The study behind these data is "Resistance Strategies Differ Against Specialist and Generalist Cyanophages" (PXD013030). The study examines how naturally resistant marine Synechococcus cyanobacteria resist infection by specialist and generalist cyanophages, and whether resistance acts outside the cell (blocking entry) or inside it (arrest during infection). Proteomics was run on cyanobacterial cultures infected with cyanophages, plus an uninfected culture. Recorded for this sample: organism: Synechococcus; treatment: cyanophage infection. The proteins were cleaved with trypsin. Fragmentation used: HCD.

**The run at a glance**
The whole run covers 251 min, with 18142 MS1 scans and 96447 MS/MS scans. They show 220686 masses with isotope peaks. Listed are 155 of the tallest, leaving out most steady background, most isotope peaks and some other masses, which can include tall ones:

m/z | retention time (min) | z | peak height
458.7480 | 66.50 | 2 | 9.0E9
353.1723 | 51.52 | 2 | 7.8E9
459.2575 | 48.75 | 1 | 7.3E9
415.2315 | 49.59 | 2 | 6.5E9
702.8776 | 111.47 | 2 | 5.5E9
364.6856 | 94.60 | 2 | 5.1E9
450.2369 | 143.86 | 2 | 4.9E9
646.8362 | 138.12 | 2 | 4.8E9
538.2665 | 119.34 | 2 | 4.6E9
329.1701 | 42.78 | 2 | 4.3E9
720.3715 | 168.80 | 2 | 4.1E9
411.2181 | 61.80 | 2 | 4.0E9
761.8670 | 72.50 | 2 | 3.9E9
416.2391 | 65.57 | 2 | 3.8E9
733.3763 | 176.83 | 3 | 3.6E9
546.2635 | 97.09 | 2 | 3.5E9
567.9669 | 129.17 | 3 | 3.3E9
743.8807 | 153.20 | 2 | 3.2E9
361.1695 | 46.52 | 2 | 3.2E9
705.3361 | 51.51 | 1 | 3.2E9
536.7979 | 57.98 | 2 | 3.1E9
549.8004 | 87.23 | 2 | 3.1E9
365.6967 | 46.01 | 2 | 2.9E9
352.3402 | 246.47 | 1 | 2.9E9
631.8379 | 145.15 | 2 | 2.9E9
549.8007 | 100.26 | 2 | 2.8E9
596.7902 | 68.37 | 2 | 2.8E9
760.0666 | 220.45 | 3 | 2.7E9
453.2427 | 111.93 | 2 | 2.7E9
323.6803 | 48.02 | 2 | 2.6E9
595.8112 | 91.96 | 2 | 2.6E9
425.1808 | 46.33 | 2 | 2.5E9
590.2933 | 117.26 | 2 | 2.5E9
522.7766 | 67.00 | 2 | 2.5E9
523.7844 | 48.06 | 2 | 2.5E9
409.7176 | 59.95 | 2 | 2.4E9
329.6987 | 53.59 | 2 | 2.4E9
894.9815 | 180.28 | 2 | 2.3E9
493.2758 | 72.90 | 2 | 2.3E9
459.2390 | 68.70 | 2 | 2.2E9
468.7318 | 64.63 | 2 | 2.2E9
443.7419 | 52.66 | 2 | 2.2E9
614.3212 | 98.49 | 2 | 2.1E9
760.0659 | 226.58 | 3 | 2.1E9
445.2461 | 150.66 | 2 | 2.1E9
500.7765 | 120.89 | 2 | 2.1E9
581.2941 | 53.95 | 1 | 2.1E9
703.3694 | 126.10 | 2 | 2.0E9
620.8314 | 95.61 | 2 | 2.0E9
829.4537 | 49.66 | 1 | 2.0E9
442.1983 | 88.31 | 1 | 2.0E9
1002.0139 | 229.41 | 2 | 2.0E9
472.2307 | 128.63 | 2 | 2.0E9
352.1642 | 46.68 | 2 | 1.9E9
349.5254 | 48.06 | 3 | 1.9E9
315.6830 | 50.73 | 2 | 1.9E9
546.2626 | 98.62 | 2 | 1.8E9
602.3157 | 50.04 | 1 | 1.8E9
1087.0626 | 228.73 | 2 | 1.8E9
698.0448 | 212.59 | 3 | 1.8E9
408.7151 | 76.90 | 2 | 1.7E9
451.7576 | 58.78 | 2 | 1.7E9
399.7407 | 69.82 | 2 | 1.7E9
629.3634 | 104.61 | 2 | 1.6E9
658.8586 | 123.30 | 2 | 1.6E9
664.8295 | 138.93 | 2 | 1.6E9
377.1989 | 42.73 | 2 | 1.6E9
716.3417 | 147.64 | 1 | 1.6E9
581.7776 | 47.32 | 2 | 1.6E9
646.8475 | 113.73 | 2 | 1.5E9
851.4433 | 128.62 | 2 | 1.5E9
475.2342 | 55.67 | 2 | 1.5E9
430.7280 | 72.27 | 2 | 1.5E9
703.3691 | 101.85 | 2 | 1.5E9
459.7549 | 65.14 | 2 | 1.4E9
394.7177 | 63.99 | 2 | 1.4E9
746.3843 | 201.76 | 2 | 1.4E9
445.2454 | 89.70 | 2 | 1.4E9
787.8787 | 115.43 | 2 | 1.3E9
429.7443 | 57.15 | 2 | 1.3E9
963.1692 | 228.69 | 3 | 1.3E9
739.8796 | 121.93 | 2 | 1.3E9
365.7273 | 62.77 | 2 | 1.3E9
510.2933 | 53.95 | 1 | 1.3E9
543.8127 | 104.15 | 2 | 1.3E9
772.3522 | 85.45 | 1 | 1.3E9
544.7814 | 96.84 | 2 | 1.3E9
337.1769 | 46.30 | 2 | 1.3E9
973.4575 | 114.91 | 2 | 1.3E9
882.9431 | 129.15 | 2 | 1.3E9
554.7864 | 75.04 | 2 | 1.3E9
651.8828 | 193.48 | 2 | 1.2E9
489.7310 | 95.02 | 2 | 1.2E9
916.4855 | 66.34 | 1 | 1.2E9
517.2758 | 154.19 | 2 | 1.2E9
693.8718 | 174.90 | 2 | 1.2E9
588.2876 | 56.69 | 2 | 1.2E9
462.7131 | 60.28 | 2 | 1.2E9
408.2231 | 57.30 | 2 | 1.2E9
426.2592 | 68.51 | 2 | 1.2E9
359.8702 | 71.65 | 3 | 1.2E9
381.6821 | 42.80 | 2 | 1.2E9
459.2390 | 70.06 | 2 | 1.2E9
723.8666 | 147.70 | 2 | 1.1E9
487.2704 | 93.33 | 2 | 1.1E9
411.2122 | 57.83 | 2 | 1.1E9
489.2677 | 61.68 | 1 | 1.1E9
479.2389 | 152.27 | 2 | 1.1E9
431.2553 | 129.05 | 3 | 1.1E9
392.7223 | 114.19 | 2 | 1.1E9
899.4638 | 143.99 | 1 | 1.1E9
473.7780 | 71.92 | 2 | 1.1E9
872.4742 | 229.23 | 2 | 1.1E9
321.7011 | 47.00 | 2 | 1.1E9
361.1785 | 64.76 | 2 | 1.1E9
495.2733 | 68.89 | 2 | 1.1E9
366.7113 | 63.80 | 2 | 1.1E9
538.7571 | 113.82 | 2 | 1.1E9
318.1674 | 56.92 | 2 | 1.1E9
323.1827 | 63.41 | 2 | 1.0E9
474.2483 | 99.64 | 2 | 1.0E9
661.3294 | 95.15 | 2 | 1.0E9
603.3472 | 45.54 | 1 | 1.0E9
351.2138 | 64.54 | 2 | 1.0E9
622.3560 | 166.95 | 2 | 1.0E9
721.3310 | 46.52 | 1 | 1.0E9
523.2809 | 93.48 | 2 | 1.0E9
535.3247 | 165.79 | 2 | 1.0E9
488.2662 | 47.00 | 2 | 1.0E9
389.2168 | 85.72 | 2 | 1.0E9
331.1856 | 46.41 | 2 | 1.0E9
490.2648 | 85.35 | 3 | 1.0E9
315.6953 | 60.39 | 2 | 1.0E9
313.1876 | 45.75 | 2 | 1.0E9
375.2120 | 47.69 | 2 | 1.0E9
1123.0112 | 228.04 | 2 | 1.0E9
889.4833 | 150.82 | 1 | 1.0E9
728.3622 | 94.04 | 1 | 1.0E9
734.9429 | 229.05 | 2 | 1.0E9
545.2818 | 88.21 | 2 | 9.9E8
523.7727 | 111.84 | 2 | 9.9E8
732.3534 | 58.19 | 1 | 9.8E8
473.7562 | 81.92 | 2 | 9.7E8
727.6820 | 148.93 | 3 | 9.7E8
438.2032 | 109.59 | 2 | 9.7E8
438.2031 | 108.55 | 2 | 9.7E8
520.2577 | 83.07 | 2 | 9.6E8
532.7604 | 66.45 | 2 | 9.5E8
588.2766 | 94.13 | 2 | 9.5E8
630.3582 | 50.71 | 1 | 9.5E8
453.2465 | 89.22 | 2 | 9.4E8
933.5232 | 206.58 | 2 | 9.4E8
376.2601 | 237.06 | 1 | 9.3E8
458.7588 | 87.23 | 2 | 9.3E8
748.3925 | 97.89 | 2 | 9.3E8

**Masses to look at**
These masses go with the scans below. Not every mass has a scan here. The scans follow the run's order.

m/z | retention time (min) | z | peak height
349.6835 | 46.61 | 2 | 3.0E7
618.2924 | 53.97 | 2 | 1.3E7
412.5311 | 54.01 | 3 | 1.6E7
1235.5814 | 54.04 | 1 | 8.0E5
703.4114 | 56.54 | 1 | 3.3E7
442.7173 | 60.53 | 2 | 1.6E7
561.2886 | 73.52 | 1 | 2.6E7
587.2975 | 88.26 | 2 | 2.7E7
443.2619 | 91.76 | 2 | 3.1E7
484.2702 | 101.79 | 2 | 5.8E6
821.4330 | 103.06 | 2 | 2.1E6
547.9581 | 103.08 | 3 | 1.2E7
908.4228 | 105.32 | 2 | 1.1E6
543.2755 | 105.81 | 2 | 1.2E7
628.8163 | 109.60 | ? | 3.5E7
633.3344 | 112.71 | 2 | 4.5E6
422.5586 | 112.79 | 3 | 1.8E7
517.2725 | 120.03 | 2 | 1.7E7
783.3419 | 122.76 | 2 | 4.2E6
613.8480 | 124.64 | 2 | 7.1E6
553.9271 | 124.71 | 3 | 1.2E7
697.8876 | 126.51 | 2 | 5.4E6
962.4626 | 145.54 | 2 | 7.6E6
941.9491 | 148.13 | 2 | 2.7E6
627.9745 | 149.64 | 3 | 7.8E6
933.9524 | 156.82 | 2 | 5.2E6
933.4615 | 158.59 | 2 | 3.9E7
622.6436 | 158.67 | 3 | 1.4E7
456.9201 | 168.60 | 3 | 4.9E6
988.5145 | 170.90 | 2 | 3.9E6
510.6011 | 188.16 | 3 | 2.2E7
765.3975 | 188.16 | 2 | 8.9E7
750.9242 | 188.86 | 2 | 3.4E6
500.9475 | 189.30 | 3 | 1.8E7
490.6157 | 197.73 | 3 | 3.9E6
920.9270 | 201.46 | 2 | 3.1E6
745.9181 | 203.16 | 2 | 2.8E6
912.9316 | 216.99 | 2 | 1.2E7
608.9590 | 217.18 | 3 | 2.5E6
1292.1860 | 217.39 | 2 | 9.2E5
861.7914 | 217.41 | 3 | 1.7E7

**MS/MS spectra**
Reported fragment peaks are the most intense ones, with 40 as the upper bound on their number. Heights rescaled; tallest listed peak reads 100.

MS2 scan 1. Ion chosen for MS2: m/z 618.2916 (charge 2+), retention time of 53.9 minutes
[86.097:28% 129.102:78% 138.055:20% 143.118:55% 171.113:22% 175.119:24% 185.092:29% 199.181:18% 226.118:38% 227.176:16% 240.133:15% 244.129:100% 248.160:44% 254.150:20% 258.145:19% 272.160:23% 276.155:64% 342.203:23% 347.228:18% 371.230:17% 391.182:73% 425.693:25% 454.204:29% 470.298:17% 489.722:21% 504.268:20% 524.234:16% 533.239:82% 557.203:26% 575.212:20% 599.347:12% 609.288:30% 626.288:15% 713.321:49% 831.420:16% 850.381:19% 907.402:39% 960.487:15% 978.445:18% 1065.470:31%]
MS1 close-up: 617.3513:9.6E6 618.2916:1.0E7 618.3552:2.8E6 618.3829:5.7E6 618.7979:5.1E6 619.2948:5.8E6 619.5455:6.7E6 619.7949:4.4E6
Peak annotations: 86.10 imm(L/I), 143.12 a2, 171.11 b2, 175.12 y1, 240.13 b3-H2O, 254.15 int ISA-H2O, 258.15 b3, 272.16 int ISA, 425.69 y7^2+, 454.20 y8^2+, 489.72 y9^2+, 524.23 y10-H2O^2+, 533.24 y10^2+, 609.29 precursor-H2O^2+, 626.29 y5, 713.32 y6, 850.38 y7, 907.40 y8, 978.45 y9, 1065.47 y10
Possible identities:
- GISAGHSSNSYR - 99%

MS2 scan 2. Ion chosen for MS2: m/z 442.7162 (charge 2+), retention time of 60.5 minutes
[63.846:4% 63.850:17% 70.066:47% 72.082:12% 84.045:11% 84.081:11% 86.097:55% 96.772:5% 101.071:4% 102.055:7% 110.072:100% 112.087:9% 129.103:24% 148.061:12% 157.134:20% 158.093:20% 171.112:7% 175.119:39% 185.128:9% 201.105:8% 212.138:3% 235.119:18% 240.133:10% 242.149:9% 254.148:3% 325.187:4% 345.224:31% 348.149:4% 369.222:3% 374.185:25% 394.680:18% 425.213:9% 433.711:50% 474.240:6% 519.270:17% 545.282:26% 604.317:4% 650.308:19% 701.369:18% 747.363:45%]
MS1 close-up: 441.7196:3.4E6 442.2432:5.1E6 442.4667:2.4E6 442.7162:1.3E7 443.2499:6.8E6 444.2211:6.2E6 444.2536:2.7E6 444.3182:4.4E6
Peak annotations: 70.07 imm(P), 86.10 imm(L/I), 110.07 imm(H), 112.09 imm(R-NH3), 158.09 y1-NH3, 175.12 y1, 235.12 b2, 348.15 b3-H2O, 374.19 y6^2+, 433.71 precursor-H2O^2+, 519.27 y4, 650.31 y5, 747.36 y6
Possible identities:
- HPMAC(cam)LR - 95%

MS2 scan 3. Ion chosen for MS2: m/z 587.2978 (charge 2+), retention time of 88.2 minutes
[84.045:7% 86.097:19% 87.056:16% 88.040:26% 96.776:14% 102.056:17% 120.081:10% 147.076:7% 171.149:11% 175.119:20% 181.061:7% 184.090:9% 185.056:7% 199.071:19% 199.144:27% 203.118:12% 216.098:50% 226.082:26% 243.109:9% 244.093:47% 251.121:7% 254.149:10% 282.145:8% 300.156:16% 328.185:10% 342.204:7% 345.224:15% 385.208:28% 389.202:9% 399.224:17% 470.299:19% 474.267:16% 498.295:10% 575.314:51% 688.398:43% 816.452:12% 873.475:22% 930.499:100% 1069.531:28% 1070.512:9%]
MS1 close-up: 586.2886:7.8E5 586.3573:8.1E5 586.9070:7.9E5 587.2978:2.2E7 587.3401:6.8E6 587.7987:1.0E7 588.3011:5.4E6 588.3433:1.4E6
Peak annotations: 84.05 imm(E-H2O), 86.10 imm(L/I), 87.06 a1, 102.06 imm(E), 175.12 y1, 216.10 a2, 226.08 b2-H2O, 243.11 int GGQ, 244.09 b2, 282.15 int EAV-H2O, 300.16 int EAV, 345.22 y3, 474.27 y4, 575.31 y5, 688.40 y6, 816.45 y7, 873.48 y8, 930.50 y9
Possible identities:
- NEGGQLTEAVR - 99%

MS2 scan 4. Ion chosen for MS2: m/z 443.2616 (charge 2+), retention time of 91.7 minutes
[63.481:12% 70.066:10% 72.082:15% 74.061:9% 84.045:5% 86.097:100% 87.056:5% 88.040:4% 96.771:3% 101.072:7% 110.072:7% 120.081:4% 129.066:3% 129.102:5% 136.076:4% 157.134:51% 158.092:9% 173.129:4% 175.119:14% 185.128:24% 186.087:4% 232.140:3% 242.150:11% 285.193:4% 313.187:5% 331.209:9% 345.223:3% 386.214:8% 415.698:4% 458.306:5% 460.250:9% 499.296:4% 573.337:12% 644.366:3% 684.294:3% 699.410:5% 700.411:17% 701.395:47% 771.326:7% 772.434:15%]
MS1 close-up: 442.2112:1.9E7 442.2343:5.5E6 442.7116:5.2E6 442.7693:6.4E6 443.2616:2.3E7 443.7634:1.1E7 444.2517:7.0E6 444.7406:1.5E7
Peak annotations: 72.08 imm(V), 84.05 imm(E-H2O), 86.10 imm(L/I), 101.07 imm(Q), 157.13 int AI-CO, 158.09 y1-NH3, 175.12 y1, 185.13 int AI, 242.15 b2, 285.19 a3, 313.19 b3, 331.21 y3, 460.25 y4, 573.34 y5, 644.37 y6, 772.43 y7
Possible identities:
- LQAIEGVR - 99%

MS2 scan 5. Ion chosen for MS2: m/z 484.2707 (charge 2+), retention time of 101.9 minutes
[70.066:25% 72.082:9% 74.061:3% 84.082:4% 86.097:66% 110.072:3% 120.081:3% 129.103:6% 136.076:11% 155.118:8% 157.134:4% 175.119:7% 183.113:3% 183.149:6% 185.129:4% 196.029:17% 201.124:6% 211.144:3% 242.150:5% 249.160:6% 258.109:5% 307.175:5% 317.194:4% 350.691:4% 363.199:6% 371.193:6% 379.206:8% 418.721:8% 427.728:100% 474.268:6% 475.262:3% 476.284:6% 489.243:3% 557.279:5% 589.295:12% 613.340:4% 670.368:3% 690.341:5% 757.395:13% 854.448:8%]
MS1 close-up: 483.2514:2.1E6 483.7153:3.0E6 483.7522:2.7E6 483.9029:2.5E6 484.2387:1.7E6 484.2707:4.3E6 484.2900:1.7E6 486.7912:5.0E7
Peak annotations: 70.07 imm(P), 74.06 imm(T), 86.10 imm(L/I), 110.07 imm(H), 175.12 y1, 183.11 int IS-H2O, 183.15 a2, 201.12 int IS, 211.14 b2, 307.18 y5^2+, 350.69 y6^2+, 363.20 y3, 379.21 y7^2+, 418.72 y8-H2O^2+, 427.73 y8^2+, 475.26 precursor-H2O^2+, 476.28 y4, 613.34 y5, 757.40 y7, 854.45 y8
Possible identities:
- IPGSHISTR - 99%

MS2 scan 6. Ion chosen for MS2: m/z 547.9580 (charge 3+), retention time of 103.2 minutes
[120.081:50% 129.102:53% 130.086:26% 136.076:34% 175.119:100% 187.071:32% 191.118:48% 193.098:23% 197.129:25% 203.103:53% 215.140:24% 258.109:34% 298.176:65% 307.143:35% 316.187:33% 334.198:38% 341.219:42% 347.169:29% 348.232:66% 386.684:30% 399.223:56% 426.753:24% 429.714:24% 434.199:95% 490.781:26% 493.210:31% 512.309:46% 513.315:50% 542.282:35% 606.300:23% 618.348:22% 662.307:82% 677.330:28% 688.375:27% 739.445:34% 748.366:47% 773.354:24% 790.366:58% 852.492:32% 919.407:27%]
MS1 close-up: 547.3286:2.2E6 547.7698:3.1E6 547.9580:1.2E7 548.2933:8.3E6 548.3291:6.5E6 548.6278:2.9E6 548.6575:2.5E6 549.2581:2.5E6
Peak annotations: 175.12 y1, 347.17 y3, 386.68 y7-H2O^2+, 426.75 b7^2+, 434.20 y4, 490.78 b8^2+, 513.32 b4, 542.28 precursor-NH3^3+, 662.31 y6, 773.35 y7-NH3, 790.37 y7, 852.49 b7, 919.41 y8
Possible identities:
- LRKDPLEQIDSGDR - 99%

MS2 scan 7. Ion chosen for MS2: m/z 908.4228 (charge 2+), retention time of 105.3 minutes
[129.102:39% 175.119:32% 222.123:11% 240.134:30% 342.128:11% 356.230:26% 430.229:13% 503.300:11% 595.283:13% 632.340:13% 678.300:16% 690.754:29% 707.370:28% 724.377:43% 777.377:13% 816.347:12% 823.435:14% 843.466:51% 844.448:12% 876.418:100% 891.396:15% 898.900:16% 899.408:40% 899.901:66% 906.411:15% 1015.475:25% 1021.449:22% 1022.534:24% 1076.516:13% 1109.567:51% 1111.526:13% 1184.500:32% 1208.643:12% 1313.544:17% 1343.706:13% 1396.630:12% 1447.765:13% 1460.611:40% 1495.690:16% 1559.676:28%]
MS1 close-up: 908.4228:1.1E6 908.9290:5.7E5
Peak annotations: 175.12 y1, 240.13 b2-NH3, 356.23 b3, 503.30 b4, 632.34 b5, 678.30 y5, 876.42 precursor-CH4SO^2+, 899.41 precursor-H2O^2+, 899.90 precursor-NH3^2+, 906.41 y7, 1184.50 y9, 1313.54 y10, 1460.61 y11, 1495.69 y12-CH4SO, 1559.68 y12
Possible identities:
- KQVFEYDEVM(ox)NNQR - 99%

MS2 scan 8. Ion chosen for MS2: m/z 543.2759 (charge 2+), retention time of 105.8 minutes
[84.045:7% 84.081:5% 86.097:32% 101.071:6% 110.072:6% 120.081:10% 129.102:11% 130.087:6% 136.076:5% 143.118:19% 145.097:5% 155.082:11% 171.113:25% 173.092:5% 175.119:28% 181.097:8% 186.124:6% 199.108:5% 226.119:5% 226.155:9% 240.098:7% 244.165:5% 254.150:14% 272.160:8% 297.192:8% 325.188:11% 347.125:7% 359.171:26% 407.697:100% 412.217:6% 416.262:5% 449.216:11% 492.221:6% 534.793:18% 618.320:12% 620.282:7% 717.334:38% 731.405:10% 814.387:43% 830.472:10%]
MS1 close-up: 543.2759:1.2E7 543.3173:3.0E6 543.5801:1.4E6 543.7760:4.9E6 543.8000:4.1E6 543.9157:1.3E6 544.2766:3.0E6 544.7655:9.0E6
Peak annotations: 84.05 imm(Q-NH3), 86.10 imm(L/I), 101.07 imm(Q), 143.12 a2, 171.11 b2, 175.12 y1, 181.10 int TP-H2O, 199.11 int TP, 226.12 int PQ, 244.17 a3, 254.15 b3-H2O, 272.16 b3, 359.17 y6^2+, 407.70 y7^2+, 449.22 y8-H2O^2+, 492.22 y4, 620.28 y5, 717.33 y6, 814.39 y7
Possible identities:
- GLTPPQMADR - 99%

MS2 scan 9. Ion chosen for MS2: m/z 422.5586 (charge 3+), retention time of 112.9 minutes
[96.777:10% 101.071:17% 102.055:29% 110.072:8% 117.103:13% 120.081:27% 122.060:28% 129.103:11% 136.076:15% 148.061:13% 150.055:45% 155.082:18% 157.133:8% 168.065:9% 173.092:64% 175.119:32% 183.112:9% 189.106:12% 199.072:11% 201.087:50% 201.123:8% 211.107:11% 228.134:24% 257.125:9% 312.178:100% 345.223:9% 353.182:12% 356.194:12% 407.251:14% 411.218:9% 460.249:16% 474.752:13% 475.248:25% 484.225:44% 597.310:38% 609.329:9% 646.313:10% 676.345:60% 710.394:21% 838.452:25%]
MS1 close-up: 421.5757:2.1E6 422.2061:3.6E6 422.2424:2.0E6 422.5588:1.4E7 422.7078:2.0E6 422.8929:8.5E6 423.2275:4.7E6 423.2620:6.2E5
Peak annotations: 101.07 imm(Q), 102.06 imm(E), 110.07 imm(H), 173.09 a2, 175.12 y1, 201.09 b2, 228.13 int VQ, 257.13 int QQ, 312.18 y2, 356.19 int VQQ, 411.22 y7-NH3^2+, 474.75 y8-H2O^2+, 475.25 y8-NH3^2+, 484.23 y4, 597.31 y5, 710.39 y6, 838.45 y7
Possible identities:
- AEVQQLLGDHR - 99%

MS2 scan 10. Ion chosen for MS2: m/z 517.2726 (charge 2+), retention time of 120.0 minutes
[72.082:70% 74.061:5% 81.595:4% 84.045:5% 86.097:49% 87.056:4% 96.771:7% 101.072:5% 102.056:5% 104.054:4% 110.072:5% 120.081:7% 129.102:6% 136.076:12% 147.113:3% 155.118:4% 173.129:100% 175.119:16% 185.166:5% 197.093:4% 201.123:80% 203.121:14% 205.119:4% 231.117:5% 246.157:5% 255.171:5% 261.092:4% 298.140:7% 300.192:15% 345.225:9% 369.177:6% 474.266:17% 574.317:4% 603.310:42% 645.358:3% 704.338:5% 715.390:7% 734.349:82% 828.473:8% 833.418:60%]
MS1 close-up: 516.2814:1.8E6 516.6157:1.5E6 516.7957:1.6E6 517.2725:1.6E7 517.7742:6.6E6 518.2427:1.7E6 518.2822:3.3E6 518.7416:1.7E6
Peak annotations: 72.08 imm(V), 84.05 imm(E-H2O), 86.10 imm(L/I), 102.06 imm(E), 104.05 imm(M), 173.13 a2, 175.12 y1, 201.12 b2, 203.12 int VM-CO, 231.12 int VM, 246.16 y2, 261.09 int ME, 300.19 b3, 345.23 y3, 474.27 y4, 603.31 y5, 734.35 y6, 833.42 y7
Possible identities:
- SLVMEEVAR - 99%

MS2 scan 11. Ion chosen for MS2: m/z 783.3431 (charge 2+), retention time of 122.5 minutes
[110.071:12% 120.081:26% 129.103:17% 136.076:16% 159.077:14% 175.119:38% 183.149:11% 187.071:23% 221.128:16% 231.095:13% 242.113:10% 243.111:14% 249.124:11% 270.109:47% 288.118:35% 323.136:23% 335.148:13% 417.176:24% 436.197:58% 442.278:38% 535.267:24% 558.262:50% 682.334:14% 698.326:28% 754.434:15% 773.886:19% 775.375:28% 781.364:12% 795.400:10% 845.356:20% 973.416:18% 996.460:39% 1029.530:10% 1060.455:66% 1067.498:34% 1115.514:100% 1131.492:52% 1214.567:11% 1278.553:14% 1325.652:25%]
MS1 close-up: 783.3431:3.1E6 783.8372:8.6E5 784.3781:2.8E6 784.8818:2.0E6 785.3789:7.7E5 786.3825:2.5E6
Peak annotations: 120.08 imm(F), 136.08 imm(Y), 159.08 a2, 175.12 y1, 187.07 b2, 221.13 int TF-CO, 249.12 int TF, 270.11 b3-H2O, 288.12 b3, 335.15 y2, 417.18 b4-H2O, 436.20 y3, 535.27 y4, 698.33 y5, 781.36 y6-CH4SO, 845.36 y6, 973.42 y7, 996.46 y8-CH4SO, 1060.46 y8, 1067.50 y9-CH4SO, 1131.49 y9, 1214.57 y10-CH4SO, 1278.55 y10
Possible identities:
- DATFASQM(ox)YVTC(cam)R - 99%

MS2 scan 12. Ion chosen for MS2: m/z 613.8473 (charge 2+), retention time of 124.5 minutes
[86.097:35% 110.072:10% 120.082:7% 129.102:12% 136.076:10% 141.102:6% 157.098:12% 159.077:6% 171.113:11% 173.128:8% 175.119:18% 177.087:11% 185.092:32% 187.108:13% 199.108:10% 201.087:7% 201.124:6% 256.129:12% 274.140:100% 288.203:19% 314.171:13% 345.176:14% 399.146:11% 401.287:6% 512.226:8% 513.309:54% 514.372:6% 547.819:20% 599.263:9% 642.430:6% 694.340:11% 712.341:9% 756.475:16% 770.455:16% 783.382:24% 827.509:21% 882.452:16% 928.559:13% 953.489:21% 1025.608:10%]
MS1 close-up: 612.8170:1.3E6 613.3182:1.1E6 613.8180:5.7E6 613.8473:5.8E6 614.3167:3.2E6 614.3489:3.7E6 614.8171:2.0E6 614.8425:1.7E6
Peak annotations: 86.10 imm(L/I), 175.12 y1, 288.20 y2, 401.29 y3, 513.31 y9^2+, 514.37 y4, 547.82 y10-H2O^2+, 642.43 y5, 756.48 y6, 827.51 y7, 928.56 y8, 1025.61 y9
Possible identities:
- GGSPTANQLILR - 99%

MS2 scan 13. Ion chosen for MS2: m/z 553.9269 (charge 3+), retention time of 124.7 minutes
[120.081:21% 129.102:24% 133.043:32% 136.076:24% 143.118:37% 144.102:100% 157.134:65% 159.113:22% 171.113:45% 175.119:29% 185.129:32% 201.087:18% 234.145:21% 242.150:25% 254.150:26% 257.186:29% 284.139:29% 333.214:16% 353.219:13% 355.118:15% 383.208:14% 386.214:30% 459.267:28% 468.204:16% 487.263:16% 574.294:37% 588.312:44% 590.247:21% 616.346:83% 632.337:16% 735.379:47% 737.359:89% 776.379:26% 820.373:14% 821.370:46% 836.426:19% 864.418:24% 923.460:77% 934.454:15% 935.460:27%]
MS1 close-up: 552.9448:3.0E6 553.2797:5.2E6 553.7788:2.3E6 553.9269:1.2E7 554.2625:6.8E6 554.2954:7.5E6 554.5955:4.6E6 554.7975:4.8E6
Peak annotations: 129.10 y1-H2O, 133.04 imm(C(cam)), 234.15 y2, 284.14 b5^2+, 333.21 y3, 355.12 b3, 468.20 b4, 616.35 y5, 776.38 y6
Possible identities:
- GC(cam)HIVDTTC(cam)PWVSK - 99%

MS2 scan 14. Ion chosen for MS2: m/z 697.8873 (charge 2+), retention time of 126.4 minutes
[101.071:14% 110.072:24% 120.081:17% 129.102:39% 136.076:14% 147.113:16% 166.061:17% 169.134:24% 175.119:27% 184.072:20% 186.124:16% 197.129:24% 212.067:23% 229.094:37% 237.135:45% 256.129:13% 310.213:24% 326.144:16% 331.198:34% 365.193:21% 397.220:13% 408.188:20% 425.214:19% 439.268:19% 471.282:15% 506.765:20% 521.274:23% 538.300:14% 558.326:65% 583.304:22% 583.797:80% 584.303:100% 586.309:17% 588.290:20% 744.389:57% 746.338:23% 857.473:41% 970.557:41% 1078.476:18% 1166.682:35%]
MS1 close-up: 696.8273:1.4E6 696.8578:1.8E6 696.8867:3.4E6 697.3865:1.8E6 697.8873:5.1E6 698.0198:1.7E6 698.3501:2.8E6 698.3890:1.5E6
Peak annotations: 212.07 b2-NH3, 229.09 b2, 310.21 int PVL, 326.14 b3, 397.22 a4, 408.19 b4-NH3, 425.21 b4, 439.27 int PGVGK, 521.27 b5-NH3, 538.30 b5, 558.33 y6, 744.39 y8, 857.47 y9, 970.56 y10, 1166.68 y12
Possible identities:
- NNPVLIGEPGVGKT - 90%

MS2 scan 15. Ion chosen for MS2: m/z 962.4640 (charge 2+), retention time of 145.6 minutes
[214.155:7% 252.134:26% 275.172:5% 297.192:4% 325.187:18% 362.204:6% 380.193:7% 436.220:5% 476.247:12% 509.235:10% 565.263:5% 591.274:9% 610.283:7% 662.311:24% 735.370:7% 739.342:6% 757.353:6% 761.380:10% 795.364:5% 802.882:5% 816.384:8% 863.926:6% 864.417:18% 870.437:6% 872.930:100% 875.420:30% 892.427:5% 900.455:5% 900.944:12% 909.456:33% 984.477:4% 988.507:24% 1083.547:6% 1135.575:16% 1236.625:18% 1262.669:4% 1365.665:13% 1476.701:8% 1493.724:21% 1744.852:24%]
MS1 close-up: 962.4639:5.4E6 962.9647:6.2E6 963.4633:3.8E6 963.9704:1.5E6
Peak annotations: 275.17 y3, 362.20 y4, 476.25 y5, 591.27 y6, 662.31 y7, 761.38 y8, 802.88 y15-NH3^2+, 875.42 y9, 988.51 y10, 1135.58 y11, 1236.63 y12, 1365.67 y13, 1476.70 y14-NH3, 1493.72 y14
Possible identities:
- (ac)-M(ox)IQQETFLNVADNSGAK - 99%

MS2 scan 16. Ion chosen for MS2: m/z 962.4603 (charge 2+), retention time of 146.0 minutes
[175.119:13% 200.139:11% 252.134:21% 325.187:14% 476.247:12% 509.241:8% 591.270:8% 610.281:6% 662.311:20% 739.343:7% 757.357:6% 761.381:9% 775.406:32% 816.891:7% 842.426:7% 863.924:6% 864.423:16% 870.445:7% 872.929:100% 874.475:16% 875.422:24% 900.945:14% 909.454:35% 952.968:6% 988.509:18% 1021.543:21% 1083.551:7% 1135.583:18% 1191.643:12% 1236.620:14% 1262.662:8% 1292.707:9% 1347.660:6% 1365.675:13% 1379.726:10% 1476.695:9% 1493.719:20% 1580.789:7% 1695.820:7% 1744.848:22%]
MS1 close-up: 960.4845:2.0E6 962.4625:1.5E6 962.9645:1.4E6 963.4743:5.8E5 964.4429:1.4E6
The same precursor as scan 15 and at about the same time. The peaks in common include that scan's y7, y8, y9, y10, y11, y12, y13 and y14.
Peak annotations: 200.14 y2-H2O, 476.25 y5, 591.27 y6, 662.31 y7, 761.38 y8, 875.42 y9, 988.51 y10, 1135.58 y11, 1236.62 y12, 1347.66 y13-H2O, 1365.68 y13, 1476.70 y14-NH3, 1493.72 y14
Possible identities:
- (ac)-M(ox)IQQETFLNVADNSGAK - 99%

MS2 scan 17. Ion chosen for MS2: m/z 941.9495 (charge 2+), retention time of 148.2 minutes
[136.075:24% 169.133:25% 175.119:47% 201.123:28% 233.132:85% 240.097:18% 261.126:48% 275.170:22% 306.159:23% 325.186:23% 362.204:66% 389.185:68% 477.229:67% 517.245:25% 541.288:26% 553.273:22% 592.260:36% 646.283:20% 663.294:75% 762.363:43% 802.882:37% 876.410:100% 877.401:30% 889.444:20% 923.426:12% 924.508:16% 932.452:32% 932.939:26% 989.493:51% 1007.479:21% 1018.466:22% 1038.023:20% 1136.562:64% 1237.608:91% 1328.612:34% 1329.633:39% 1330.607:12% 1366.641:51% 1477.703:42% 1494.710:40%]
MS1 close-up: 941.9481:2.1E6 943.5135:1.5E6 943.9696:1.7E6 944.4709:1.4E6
Peak annotations: 201.12 y2-NH3, 233.13 a2, 261.13 b2, 275.17 y3, 325.19 b3-CH4SO, 362.20 y4, 389.19 b3, 477.23 y5, 517.25 b4, 592.26 y6, 646.28 b5, 663.29 y7, 762.36 y8, 802.88 y15-H2O^2+, 876.41 y9, 932.94 precursor-H2O^2+, 989.49 y10, 1007.48 b8, 1136.56 y11, 1237.61 y12, 1366.64 y13, 1477.70 y14-NH3, 1494.71 y14
Possible identities:
- M(ox)IQQETFLNVADN(deam)SGAK - 99%

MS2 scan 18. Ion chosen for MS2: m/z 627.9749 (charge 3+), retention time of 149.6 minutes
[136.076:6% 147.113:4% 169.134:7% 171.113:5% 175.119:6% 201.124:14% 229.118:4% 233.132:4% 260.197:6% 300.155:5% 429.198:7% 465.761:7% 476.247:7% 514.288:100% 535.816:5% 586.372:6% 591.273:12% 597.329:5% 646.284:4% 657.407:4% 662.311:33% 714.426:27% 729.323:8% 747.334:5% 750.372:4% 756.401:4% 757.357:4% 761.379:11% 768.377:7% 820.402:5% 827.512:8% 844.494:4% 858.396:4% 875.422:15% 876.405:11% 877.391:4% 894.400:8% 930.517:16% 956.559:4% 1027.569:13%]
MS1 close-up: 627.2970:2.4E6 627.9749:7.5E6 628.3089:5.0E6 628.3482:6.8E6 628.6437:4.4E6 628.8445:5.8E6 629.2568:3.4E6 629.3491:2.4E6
Compared with scan 17, the neutral mass is about 0.98 Da lighter. The peaks in common include scan 17's b5. Moved by the same mass: that scan's y5 to 476.25, y6 to 591.27, y7 to 662.31, y8 to 761.38, y9 to 875.42.
Peak annotations: 147.11 y1, 201.12 y2-NH3, 233.13 a2, 476.25 y5, 591.27 y6, 646.28 b5, 662.31 y7, 729.32 b6-H2O, 747.33 b6, 761.38 y8, 858.40 y9-NH3, 875.42 y9, 894.40 b7
Possible identities:
- M(ox)IQQETFLNVADNSGAK - 99%

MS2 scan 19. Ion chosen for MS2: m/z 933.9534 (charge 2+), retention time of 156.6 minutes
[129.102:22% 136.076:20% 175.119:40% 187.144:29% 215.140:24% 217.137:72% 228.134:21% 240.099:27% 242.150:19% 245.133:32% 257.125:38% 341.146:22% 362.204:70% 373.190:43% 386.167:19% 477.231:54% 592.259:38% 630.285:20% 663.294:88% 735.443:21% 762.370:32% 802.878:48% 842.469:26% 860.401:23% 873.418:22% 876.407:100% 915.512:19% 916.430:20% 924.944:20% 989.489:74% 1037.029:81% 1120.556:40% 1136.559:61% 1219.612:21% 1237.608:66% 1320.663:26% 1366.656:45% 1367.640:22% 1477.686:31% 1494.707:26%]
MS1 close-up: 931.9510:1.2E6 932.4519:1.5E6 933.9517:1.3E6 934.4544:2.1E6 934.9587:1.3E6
Against scan 17, this peptide measures about 15.99 Da lighter. Shared peaks include that scan's y7, y8, y9, y10, y11, y12, y13 and y14. Shifted by that mass: that scan's b2 to 245.13, b3 to 373.19, b5 to 630.29.
Peak annotations: 129.10 y1-H2O, 217.14 a2, 228.13 int LN, 242.15 int IQ, 245.13 b2, 257.13 int QQ, 362.20 y4, 373.19 b3, 386.17 int QQE, 477.23 y5, 592.26 y6, 630.29 b5, 663.29 y7, 762.37 y8, 802.88 y15-H2O^2+, 860.40 b7-H2O, 876.41 y9, 924.94 precursor-H2O^2+, 989.49 y10, 1136.56 y11, 1219.61 y12-H2O, 1237.61 y12, 1366.66 y13, 1477.69 y14-NH3, 1494.71 y14
Possible identities:
- MIQQETFLNVADN(deam)SGAK - 99%

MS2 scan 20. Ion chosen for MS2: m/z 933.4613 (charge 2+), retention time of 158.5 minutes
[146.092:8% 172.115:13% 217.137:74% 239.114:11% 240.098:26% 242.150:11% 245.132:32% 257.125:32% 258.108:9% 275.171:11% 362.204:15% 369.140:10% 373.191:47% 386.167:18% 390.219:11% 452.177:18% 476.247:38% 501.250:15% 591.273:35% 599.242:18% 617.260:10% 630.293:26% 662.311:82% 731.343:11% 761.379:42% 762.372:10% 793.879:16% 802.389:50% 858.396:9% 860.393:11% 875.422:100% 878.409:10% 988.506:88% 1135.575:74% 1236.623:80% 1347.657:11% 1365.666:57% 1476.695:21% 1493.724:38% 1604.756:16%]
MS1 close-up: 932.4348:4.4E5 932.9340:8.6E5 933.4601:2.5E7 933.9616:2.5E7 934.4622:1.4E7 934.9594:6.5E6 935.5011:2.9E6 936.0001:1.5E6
Compared with scan 19, the neutral mass is about 0.98 Da lighter. Recurring here: scan 19's b2, b3, b5 and y4. Moved by the same mass: scan 19's y5 to 476.25, y6 to 591.27, y7 to 662.31, y8 to 761.38, y9 to 875.42.
Peak annotations: 217.14 a2, 240.10 int QE-H2O, 242.15 int IQ, 245.13 b2, 257.13 int QQ, 258.11 int QE, 275.17 y3, 362.20 y4, 373.19 b3, 386.17 int QQE, 476.25 y5, 501.25 b4, 591.27 y6, 630.29 b5, 662.31 y7, 731.34 b6, 761.38 y8, 802.39 y15-H2O^2+, 858.40 y9-NH3, 860.39 b7-H2O, 875.42 y9, 878.41 b7, 988.51 y10, 1135.58 y11, 1236.62 y12, 1347.66 y13-H2O, 1365.67 y13, 1476.70 y14-NH3, 1493.72 y14, 1604.76 y15-NH3
Possible identities:
- MIQQETFLNVADNSGAK - 99%

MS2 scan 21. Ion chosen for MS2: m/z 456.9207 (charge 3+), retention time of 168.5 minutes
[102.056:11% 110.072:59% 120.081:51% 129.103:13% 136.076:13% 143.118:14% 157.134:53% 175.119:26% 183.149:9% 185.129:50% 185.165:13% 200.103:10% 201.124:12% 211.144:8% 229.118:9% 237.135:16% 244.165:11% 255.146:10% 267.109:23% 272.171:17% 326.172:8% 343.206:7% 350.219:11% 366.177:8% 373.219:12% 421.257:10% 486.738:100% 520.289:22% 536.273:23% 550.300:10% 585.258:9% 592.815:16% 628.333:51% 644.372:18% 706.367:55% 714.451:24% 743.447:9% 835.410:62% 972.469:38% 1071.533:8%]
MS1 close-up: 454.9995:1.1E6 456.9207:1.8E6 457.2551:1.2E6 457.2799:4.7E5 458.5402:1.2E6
Peak annotations: 102.06 imm(E), 110.07 imm(H), 120.08 imm(F), 157.13 a2, 175.12 y1, 185.13 b2, 237.14 int VH, 255.15 y2-NH3, 267.11 int HE, 272.17 y2, 350.22 int LVH, 366.18 int VHE, 373.22 y3, 421.26 int ALVH, 486.74 y7^2+, 520.29 y4, 536.27 y8^2+, 592.82 y9^2+, 628.33 y10^2+, 706.37 y5, 835.41 y6, 972.47 y7, 1071.53 y8
Possible identities:
- IALVHEWFTPR - 99%

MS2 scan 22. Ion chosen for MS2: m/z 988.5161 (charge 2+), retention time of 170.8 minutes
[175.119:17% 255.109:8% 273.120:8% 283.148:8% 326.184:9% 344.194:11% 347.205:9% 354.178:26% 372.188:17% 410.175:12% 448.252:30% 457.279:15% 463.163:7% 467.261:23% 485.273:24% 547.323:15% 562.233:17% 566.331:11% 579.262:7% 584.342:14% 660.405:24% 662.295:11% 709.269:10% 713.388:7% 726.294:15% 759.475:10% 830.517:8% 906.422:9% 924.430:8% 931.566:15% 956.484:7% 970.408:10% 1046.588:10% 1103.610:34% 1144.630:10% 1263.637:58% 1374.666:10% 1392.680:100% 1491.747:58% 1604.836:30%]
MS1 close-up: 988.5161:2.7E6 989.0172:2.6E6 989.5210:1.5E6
Peak annotations: 175.12 y1, 255.11 b4-H2O, 273.12 b4, 344.19 a5, 347.21 y3, 354.18 b5-H2O, 372.19 b5, 448.25 y4, 457.28 a6, 467.26 b6-H2O, 485.27 b6, 547.32 y5, 566.33 b7-H2O, 584.34 b7, 660.41 y6, 713.39 b8, 759.48 y7, 830.52 y8, 931.57 y9, 1046.59 y10, 1103.61 y11, 1263.64 y12, 1374.67 y13-H2O, 1392.68 y13, 1491.75 y14, 1604.84 y15
Possible identities:
- AGGSVLVEC(cam)GDTAVLVTATR - 99%

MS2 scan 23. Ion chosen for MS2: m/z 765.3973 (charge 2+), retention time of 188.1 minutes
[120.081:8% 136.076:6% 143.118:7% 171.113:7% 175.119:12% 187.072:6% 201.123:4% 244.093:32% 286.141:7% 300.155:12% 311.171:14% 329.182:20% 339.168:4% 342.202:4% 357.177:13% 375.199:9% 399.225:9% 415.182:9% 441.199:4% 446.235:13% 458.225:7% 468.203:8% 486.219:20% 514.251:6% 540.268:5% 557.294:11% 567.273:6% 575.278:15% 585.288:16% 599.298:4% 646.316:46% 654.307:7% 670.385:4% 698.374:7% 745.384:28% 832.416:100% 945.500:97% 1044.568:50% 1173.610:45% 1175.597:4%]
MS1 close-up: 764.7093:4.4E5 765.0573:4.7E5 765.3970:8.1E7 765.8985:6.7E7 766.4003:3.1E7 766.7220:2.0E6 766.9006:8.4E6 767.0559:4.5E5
Peak annotations: 175.12 y1, 201.12 int LS, 244.09 b2, 329.18 a3, 339.17 b3-H2O, 342.20 int LDL, 357.18 b3, 557.29 a5, 567.27 b5-H2O, 585.29 b5, 646.32 y5, 654.31 b6-H2O, 745.38 y6, 945.50 y8, 1173.61 y10
Possible identities:
- ENLDLSLVDQVER - 95%

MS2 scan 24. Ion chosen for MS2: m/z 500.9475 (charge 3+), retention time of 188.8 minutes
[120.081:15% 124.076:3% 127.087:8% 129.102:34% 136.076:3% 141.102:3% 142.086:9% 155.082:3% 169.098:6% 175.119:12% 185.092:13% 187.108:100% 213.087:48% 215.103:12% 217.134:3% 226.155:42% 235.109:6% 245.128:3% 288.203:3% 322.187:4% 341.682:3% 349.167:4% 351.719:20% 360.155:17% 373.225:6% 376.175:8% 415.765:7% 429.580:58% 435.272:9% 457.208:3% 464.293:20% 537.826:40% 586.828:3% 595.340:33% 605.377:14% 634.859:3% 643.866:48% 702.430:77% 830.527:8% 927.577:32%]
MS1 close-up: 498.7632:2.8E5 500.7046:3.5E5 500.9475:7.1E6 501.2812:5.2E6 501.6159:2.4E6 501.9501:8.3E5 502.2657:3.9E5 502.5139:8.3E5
Peak annotations: 120.08 imm(F), 127.09 int PG-CO, 155.08 int PG, 175.12 y1, 185.09 int PD-CO, 187.11 a2, 213.09 int PD, 215.10 b2, 217.13 int FP-CO, 226.16 int PK, 245.13 int FP, 322.19 y2, 351.72 y6^2+, 360.16 int PDF, 373.23 int FPK, 415.77 y7^2+, 429.58 y11^3+, 435.27 y3, 457.21 int PDFP, 464.29 y8^2+, 537.83 y9^2+, 586.83 y10-NH3^2+, 595.34 y10^2+, 605.38 y5, 634.86 y11-H2O^2+, 643.87 y11^2+, 702.43 y6, 830.53 y7, 927.58 y8
Possible identities:
- DVPDFPKPGILFR - 99%

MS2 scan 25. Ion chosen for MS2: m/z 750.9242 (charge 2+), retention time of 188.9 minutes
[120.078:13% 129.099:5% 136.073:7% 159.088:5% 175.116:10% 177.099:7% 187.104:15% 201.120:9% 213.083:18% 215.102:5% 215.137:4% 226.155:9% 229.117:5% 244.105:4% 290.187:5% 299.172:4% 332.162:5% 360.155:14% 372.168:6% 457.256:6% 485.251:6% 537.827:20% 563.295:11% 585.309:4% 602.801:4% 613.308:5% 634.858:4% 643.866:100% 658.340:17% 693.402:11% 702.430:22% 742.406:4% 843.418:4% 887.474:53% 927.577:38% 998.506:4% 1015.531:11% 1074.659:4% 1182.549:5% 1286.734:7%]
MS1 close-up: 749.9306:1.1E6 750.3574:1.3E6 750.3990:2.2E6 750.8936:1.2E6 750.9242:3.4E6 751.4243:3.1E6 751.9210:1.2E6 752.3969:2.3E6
The same neutral mass as scan 24, in a different charge state and at about the same time. The peaks in common include scan 24's b2, y6, y8, y9^2+ and y11^2+.
Peak annotations: 215.10 b2, 226.16 int PK, 360.16 int PDF, 537.83 y9^2+, 634.86 y11-H2O^2+, 643.87 y11^2+, 693.40 y12^2+, 702.43 y6, 742.41 precursor-NH3^2+, 927.58 y8, 1286.73 y11
Possible identities:
- DVPDFPKPGILFR - 90%

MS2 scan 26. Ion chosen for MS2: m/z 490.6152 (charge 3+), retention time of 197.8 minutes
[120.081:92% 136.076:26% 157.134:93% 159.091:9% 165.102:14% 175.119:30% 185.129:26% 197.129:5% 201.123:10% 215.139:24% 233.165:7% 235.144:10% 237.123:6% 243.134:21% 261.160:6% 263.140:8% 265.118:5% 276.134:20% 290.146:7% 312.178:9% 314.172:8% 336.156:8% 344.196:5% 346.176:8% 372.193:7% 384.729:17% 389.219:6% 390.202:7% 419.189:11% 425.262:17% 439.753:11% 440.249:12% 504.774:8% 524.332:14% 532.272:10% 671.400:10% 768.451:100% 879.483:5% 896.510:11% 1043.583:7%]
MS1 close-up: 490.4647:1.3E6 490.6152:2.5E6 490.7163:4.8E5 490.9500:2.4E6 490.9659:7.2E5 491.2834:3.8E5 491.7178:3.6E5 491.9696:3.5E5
Peak annotations: 120.08 imm(F), 157.13 a2, 175.12 y1, 185.13 b2, 215.14 int IE-CO, 233.17 int LF-CO, 243.13 int IE, 261.16 int LF, 276.13 int FQ, 312.18 y2, 314.17 b3, 344.20 int PFV, 372.19 int ELF-H2O, 384.73 y6^2+, 389.22 int LFQ, 390.20 int ELF, 425.26 y3, 440.25 y7-NH3^2+, 524.33 y4, 671.40 y5, 768.45 y6, 879.48 y7-NH3, 896.51 y7, 1043.58 y8
Possible identities:
- AIELFQPFVIHR - 99%

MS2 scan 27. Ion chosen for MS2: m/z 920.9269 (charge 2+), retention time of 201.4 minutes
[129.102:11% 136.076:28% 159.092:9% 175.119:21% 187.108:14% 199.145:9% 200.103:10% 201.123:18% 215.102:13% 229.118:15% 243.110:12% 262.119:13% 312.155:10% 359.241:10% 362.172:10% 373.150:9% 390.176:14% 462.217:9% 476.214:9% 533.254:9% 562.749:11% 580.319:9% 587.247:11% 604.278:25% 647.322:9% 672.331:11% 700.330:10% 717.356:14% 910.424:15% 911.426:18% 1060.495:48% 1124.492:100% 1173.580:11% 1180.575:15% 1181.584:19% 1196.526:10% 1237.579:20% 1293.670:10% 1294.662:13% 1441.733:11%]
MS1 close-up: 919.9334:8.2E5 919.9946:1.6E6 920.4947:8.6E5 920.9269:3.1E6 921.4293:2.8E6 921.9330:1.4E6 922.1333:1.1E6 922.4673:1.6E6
Peak annotations: 129.10 y1-H2O, 187.11 a2, 215.10 b2, 362.17 b3, 390.18 int FNQ, 462.22 y4, 476.21 b4, 533.25 y5, 562.75 y10^2+, 587.25 b5-NH3, 604.28 b5, 700.33 b6-NH3, 717.36 b6, 1060.50 y10-CH4SO, 1124.49 y10, 1173.58 y11-CH4SO
Possible identities:
- DVFNQLPM(ox)EFAAEADK - 99%

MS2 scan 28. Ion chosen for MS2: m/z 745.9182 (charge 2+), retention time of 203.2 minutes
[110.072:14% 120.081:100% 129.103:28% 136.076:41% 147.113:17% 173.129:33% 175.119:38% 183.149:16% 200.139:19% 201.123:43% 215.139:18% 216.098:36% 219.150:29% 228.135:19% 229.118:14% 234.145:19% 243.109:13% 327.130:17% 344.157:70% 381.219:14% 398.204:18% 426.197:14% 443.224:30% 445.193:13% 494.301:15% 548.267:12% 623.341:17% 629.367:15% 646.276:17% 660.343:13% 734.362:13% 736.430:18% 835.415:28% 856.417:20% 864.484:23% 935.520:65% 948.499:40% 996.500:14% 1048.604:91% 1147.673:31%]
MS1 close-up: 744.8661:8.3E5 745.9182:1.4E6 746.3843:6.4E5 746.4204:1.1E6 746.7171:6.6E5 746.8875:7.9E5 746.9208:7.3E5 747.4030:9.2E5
Peak annotations: 120.08 imm(F), 129.10 y1-H2O, 147.11 y1, 200.14 int QV-CO, 216.10 b2, 228.14 int QV, 234.15 y2, 243.11 int NQ, 327.13 b3-NH3, 344.16 b3, 426.20 b4-NH3, 443.22 b4, 494.30 y4, 623.34 y5, 629.37 y11-H2O^2+, 736.43 y6, 864.48 y7, 935.52 y8, 1048.60 y9, 1147.67 y10
Possible identities:
- TNQVLAQIELFSK - 99%

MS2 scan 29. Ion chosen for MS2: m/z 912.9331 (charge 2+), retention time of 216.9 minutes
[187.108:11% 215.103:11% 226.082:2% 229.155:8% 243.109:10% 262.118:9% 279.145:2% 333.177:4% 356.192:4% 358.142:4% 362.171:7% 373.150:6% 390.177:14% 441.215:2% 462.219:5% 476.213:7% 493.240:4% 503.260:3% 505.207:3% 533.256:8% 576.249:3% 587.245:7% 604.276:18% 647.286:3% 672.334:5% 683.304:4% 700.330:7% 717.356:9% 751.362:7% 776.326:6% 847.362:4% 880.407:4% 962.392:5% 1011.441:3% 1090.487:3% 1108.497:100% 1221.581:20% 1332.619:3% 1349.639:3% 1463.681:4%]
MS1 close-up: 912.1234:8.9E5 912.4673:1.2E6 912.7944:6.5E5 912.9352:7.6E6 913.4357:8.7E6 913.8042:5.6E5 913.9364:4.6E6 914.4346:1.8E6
Relative to scan 27, the neutral mass is about 15.99 Da lighter. The peaks in common include scan 27's b2, b3, b4, b5, b6, y4 and y5. Moved by the same mass: that scan's y10 to 1108.50.
Peak annotations: 187.11 a2, 215.10 b2, 243.11 int NQ, 262.12 int FN, 333.18 y3, 356.19 int NQL, 358.14 int PME, 362.17 b3, 390.18 int FNQ, 462.22 y4, 476.21 b4, 503.26 int FNQL, 505.21 int PMEF, 533.26 y5, 576.25 int PMEFA, 587.25 b5-NH3, 604.28 b5, 647.29 int PMEFAA, 700.33 b6-NH3, 717.36 b6, 751.36 y7, 880.41 y8, 1011.44 y9, 1090.49 y10-H2O, 1108.50 y10, 1332.62 y12-NH3, 1349.64 y12, 1463.68 y13
Possible identities:
- DVFNQLPMEFAAEADK - 99%

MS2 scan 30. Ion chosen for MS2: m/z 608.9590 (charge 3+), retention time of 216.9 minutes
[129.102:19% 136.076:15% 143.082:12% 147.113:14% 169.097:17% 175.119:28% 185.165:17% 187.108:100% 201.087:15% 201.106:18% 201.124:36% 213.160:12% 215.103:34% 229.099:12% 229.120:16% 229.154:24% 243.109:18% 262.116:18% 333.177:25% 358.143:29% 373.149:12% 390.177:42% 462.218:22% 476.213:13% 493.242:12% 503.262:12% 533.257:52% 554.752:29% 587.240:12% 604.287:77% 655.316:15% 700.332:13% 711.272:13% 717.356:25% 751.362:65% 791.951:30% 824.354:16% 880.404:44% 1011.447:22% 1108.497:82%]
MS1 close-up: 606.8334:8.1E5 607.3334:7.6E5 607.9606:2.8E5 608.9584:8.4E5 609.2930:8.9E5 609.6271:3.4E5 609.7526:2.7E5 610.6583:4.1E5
The same neutral mass as scan 29, in a different charge state and at about the same time. Shared peaks include scan 29's b6, y3, y4, y5, y7, y8, y9 and y10.
Peak annotations: 129.10 y1-H2O, 143.08 int AA, 147.11 y1, 187.11 a2, 201.09 int AE, 201.11 int PM-CO, 215.10 b2, 229.10 int PM, 243.11 int NQ, 262.12 int FN, 333.18 y3, 358.14 int PME, 390.18 int FNQ, 462.22 y4, 476.21 b4, 503.26 int FNQL, 533.26 y5, 554.75 y10^2+, 587.24 b5-NH3, 604.29 y6, 700.33 b6-NH3, 717.36 b6, 751.36 y7, 880.40 y8, 1011.45 y9, 1108.50 y10
Possible identities:
- DVFNQLPMEFAAEADK - 90%

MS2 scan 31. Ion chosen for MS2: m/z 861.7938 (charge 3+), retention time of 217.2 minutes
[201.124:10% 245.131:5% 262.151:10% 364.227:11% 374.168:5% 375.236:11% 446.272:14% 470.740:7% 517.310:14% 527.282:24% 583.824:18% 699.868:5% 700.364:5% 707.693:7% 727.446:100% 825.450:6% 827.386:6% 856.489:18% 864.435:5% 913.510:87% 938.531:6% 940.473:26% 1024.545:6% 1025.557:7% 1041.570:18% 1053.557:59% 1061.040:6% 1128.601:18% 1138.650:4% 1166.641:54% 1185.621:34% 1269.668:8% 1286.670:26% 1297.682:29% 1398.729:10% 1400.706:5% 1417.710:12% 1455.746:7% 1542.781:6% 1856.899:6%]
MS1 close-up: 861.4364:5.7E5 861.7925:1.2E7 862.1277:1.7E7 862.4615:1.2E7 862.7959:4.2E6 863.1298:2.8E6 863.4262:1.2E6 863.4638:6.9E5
Peak annotations: 201.12 a2, 245.13 int LM, 262.15 y2, 364.23 y7^2+, 374.17 int TGSQ, 375.24 y3, 446.27 y4, 470.74 b8^2+, 517.31 y5, 527.28 b9^2+, 583.82 b10^2+, 699.87 b12^2+, 700.36 b12^2+ isotope, 727.45 y7, 827.39 b7, 856.49 y8, 864.44 b16^2+, 913.51 y9, 940.47 b8, 1024.55 y10-NH3, 1025.56 a9, 1041.57 y10, 1053.56 b9, 1061.04 b20-NH3^2+, 1128.60 y11, 1138.65 a10, 1166.64 b10, 1185.62 y12, 1286.67 y13, 1297.68 b11, 1398.73 b12, 1417.71 y14, 1455.75 b13, 1542.78 b14, 1856.90 b17
Possible identities:
- DLPDRETLLLMTGSQGEPLAALSR - 90%

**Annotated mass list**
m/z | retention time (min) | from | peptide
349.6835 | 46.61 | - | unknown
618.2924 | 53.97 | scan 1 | GISAGHSSNSYR
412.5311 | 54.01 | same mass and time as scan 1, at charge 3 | GISAGHSSNSYR
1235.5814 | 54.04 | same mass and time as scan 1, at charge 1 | GISAGHSSNSYR
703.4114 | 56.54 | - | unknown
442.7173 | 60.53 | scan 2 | HPMAC(cam)LR
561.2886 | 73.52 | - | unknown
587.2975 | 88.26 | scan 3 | NEGGQLTEAVR
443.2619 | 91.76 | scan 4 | LQAIEGVR
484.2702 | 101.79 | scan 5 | IPGSHISTR
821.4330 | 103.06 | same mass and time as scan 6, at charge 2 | LRKDPLEQIDSGDR
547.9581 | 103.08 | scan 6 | LRKDPLEQIDSGDR
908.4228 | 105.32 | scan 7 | KQVFEYDEVM(ox)NNQR
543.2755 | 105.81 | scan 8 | GLTPPQMADR
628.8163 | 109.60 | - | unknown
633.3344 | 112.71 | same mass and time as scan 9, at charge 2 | AEVQQLLGDHR
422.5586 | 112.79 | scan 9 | AEVQQLLGDHR
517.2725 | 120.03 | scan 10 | SLVMEEVAR
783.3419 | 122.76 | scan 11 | DATFASQM(ox)YVTC(cam)R
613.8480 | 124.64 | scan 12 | GGSPTANQLILR
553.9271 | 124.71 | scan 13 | GC(cam)HIVDTTC(cam)PWVSK
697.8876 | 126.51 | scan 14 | NNPVLIGEPGVGKT
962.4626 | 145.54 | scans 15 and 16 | (ac)-M(ox)IQQETFLNVADNSGAK
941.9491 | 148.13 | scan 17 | M(ox)IQQETFLNVADN(deam)SGAK
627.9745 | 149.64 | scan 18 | M(ox)IQQETFLNVADNSGAK
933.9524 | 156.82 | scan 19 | MIQQETFLNVADN(deam)SGAK
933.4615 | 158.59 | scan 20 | MIQQETFLNVADNSGAK
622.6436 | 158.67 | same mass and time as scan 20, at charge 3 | MIQQETFLNVADNSGAK
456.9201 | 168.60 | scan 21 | IALVHEWFTPR
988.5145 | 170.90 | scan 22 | AGGSVLVEC(cam)GDTAVLVTATR
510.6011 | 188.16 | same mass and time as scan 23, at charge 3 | ENLDLSLVDQVER
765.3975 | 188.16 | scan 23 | ENLDLSLVDQVER
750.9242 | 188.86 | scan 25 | DVPDFPKPGILFR
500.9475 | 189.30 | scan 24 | DVPDFPKPGILFR
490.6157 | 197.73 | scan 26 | AIELFQPFVIHR
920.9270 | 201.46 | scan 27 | DVFNQLPM(ox)EFAAEADK
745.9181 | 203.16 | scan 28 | TNQVLAQIELFSK
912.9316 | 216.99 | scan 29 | DVFNQLPMEFAAEADK
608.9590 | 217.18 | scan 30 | DVFNQLPMEFAAEADK
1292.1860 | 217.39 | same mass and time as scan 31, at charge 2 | DLPDRETLLLMTGSQGEPLAALSR
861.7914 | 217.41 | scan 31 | DLPDRETLLLMTGSQGEPLAALSR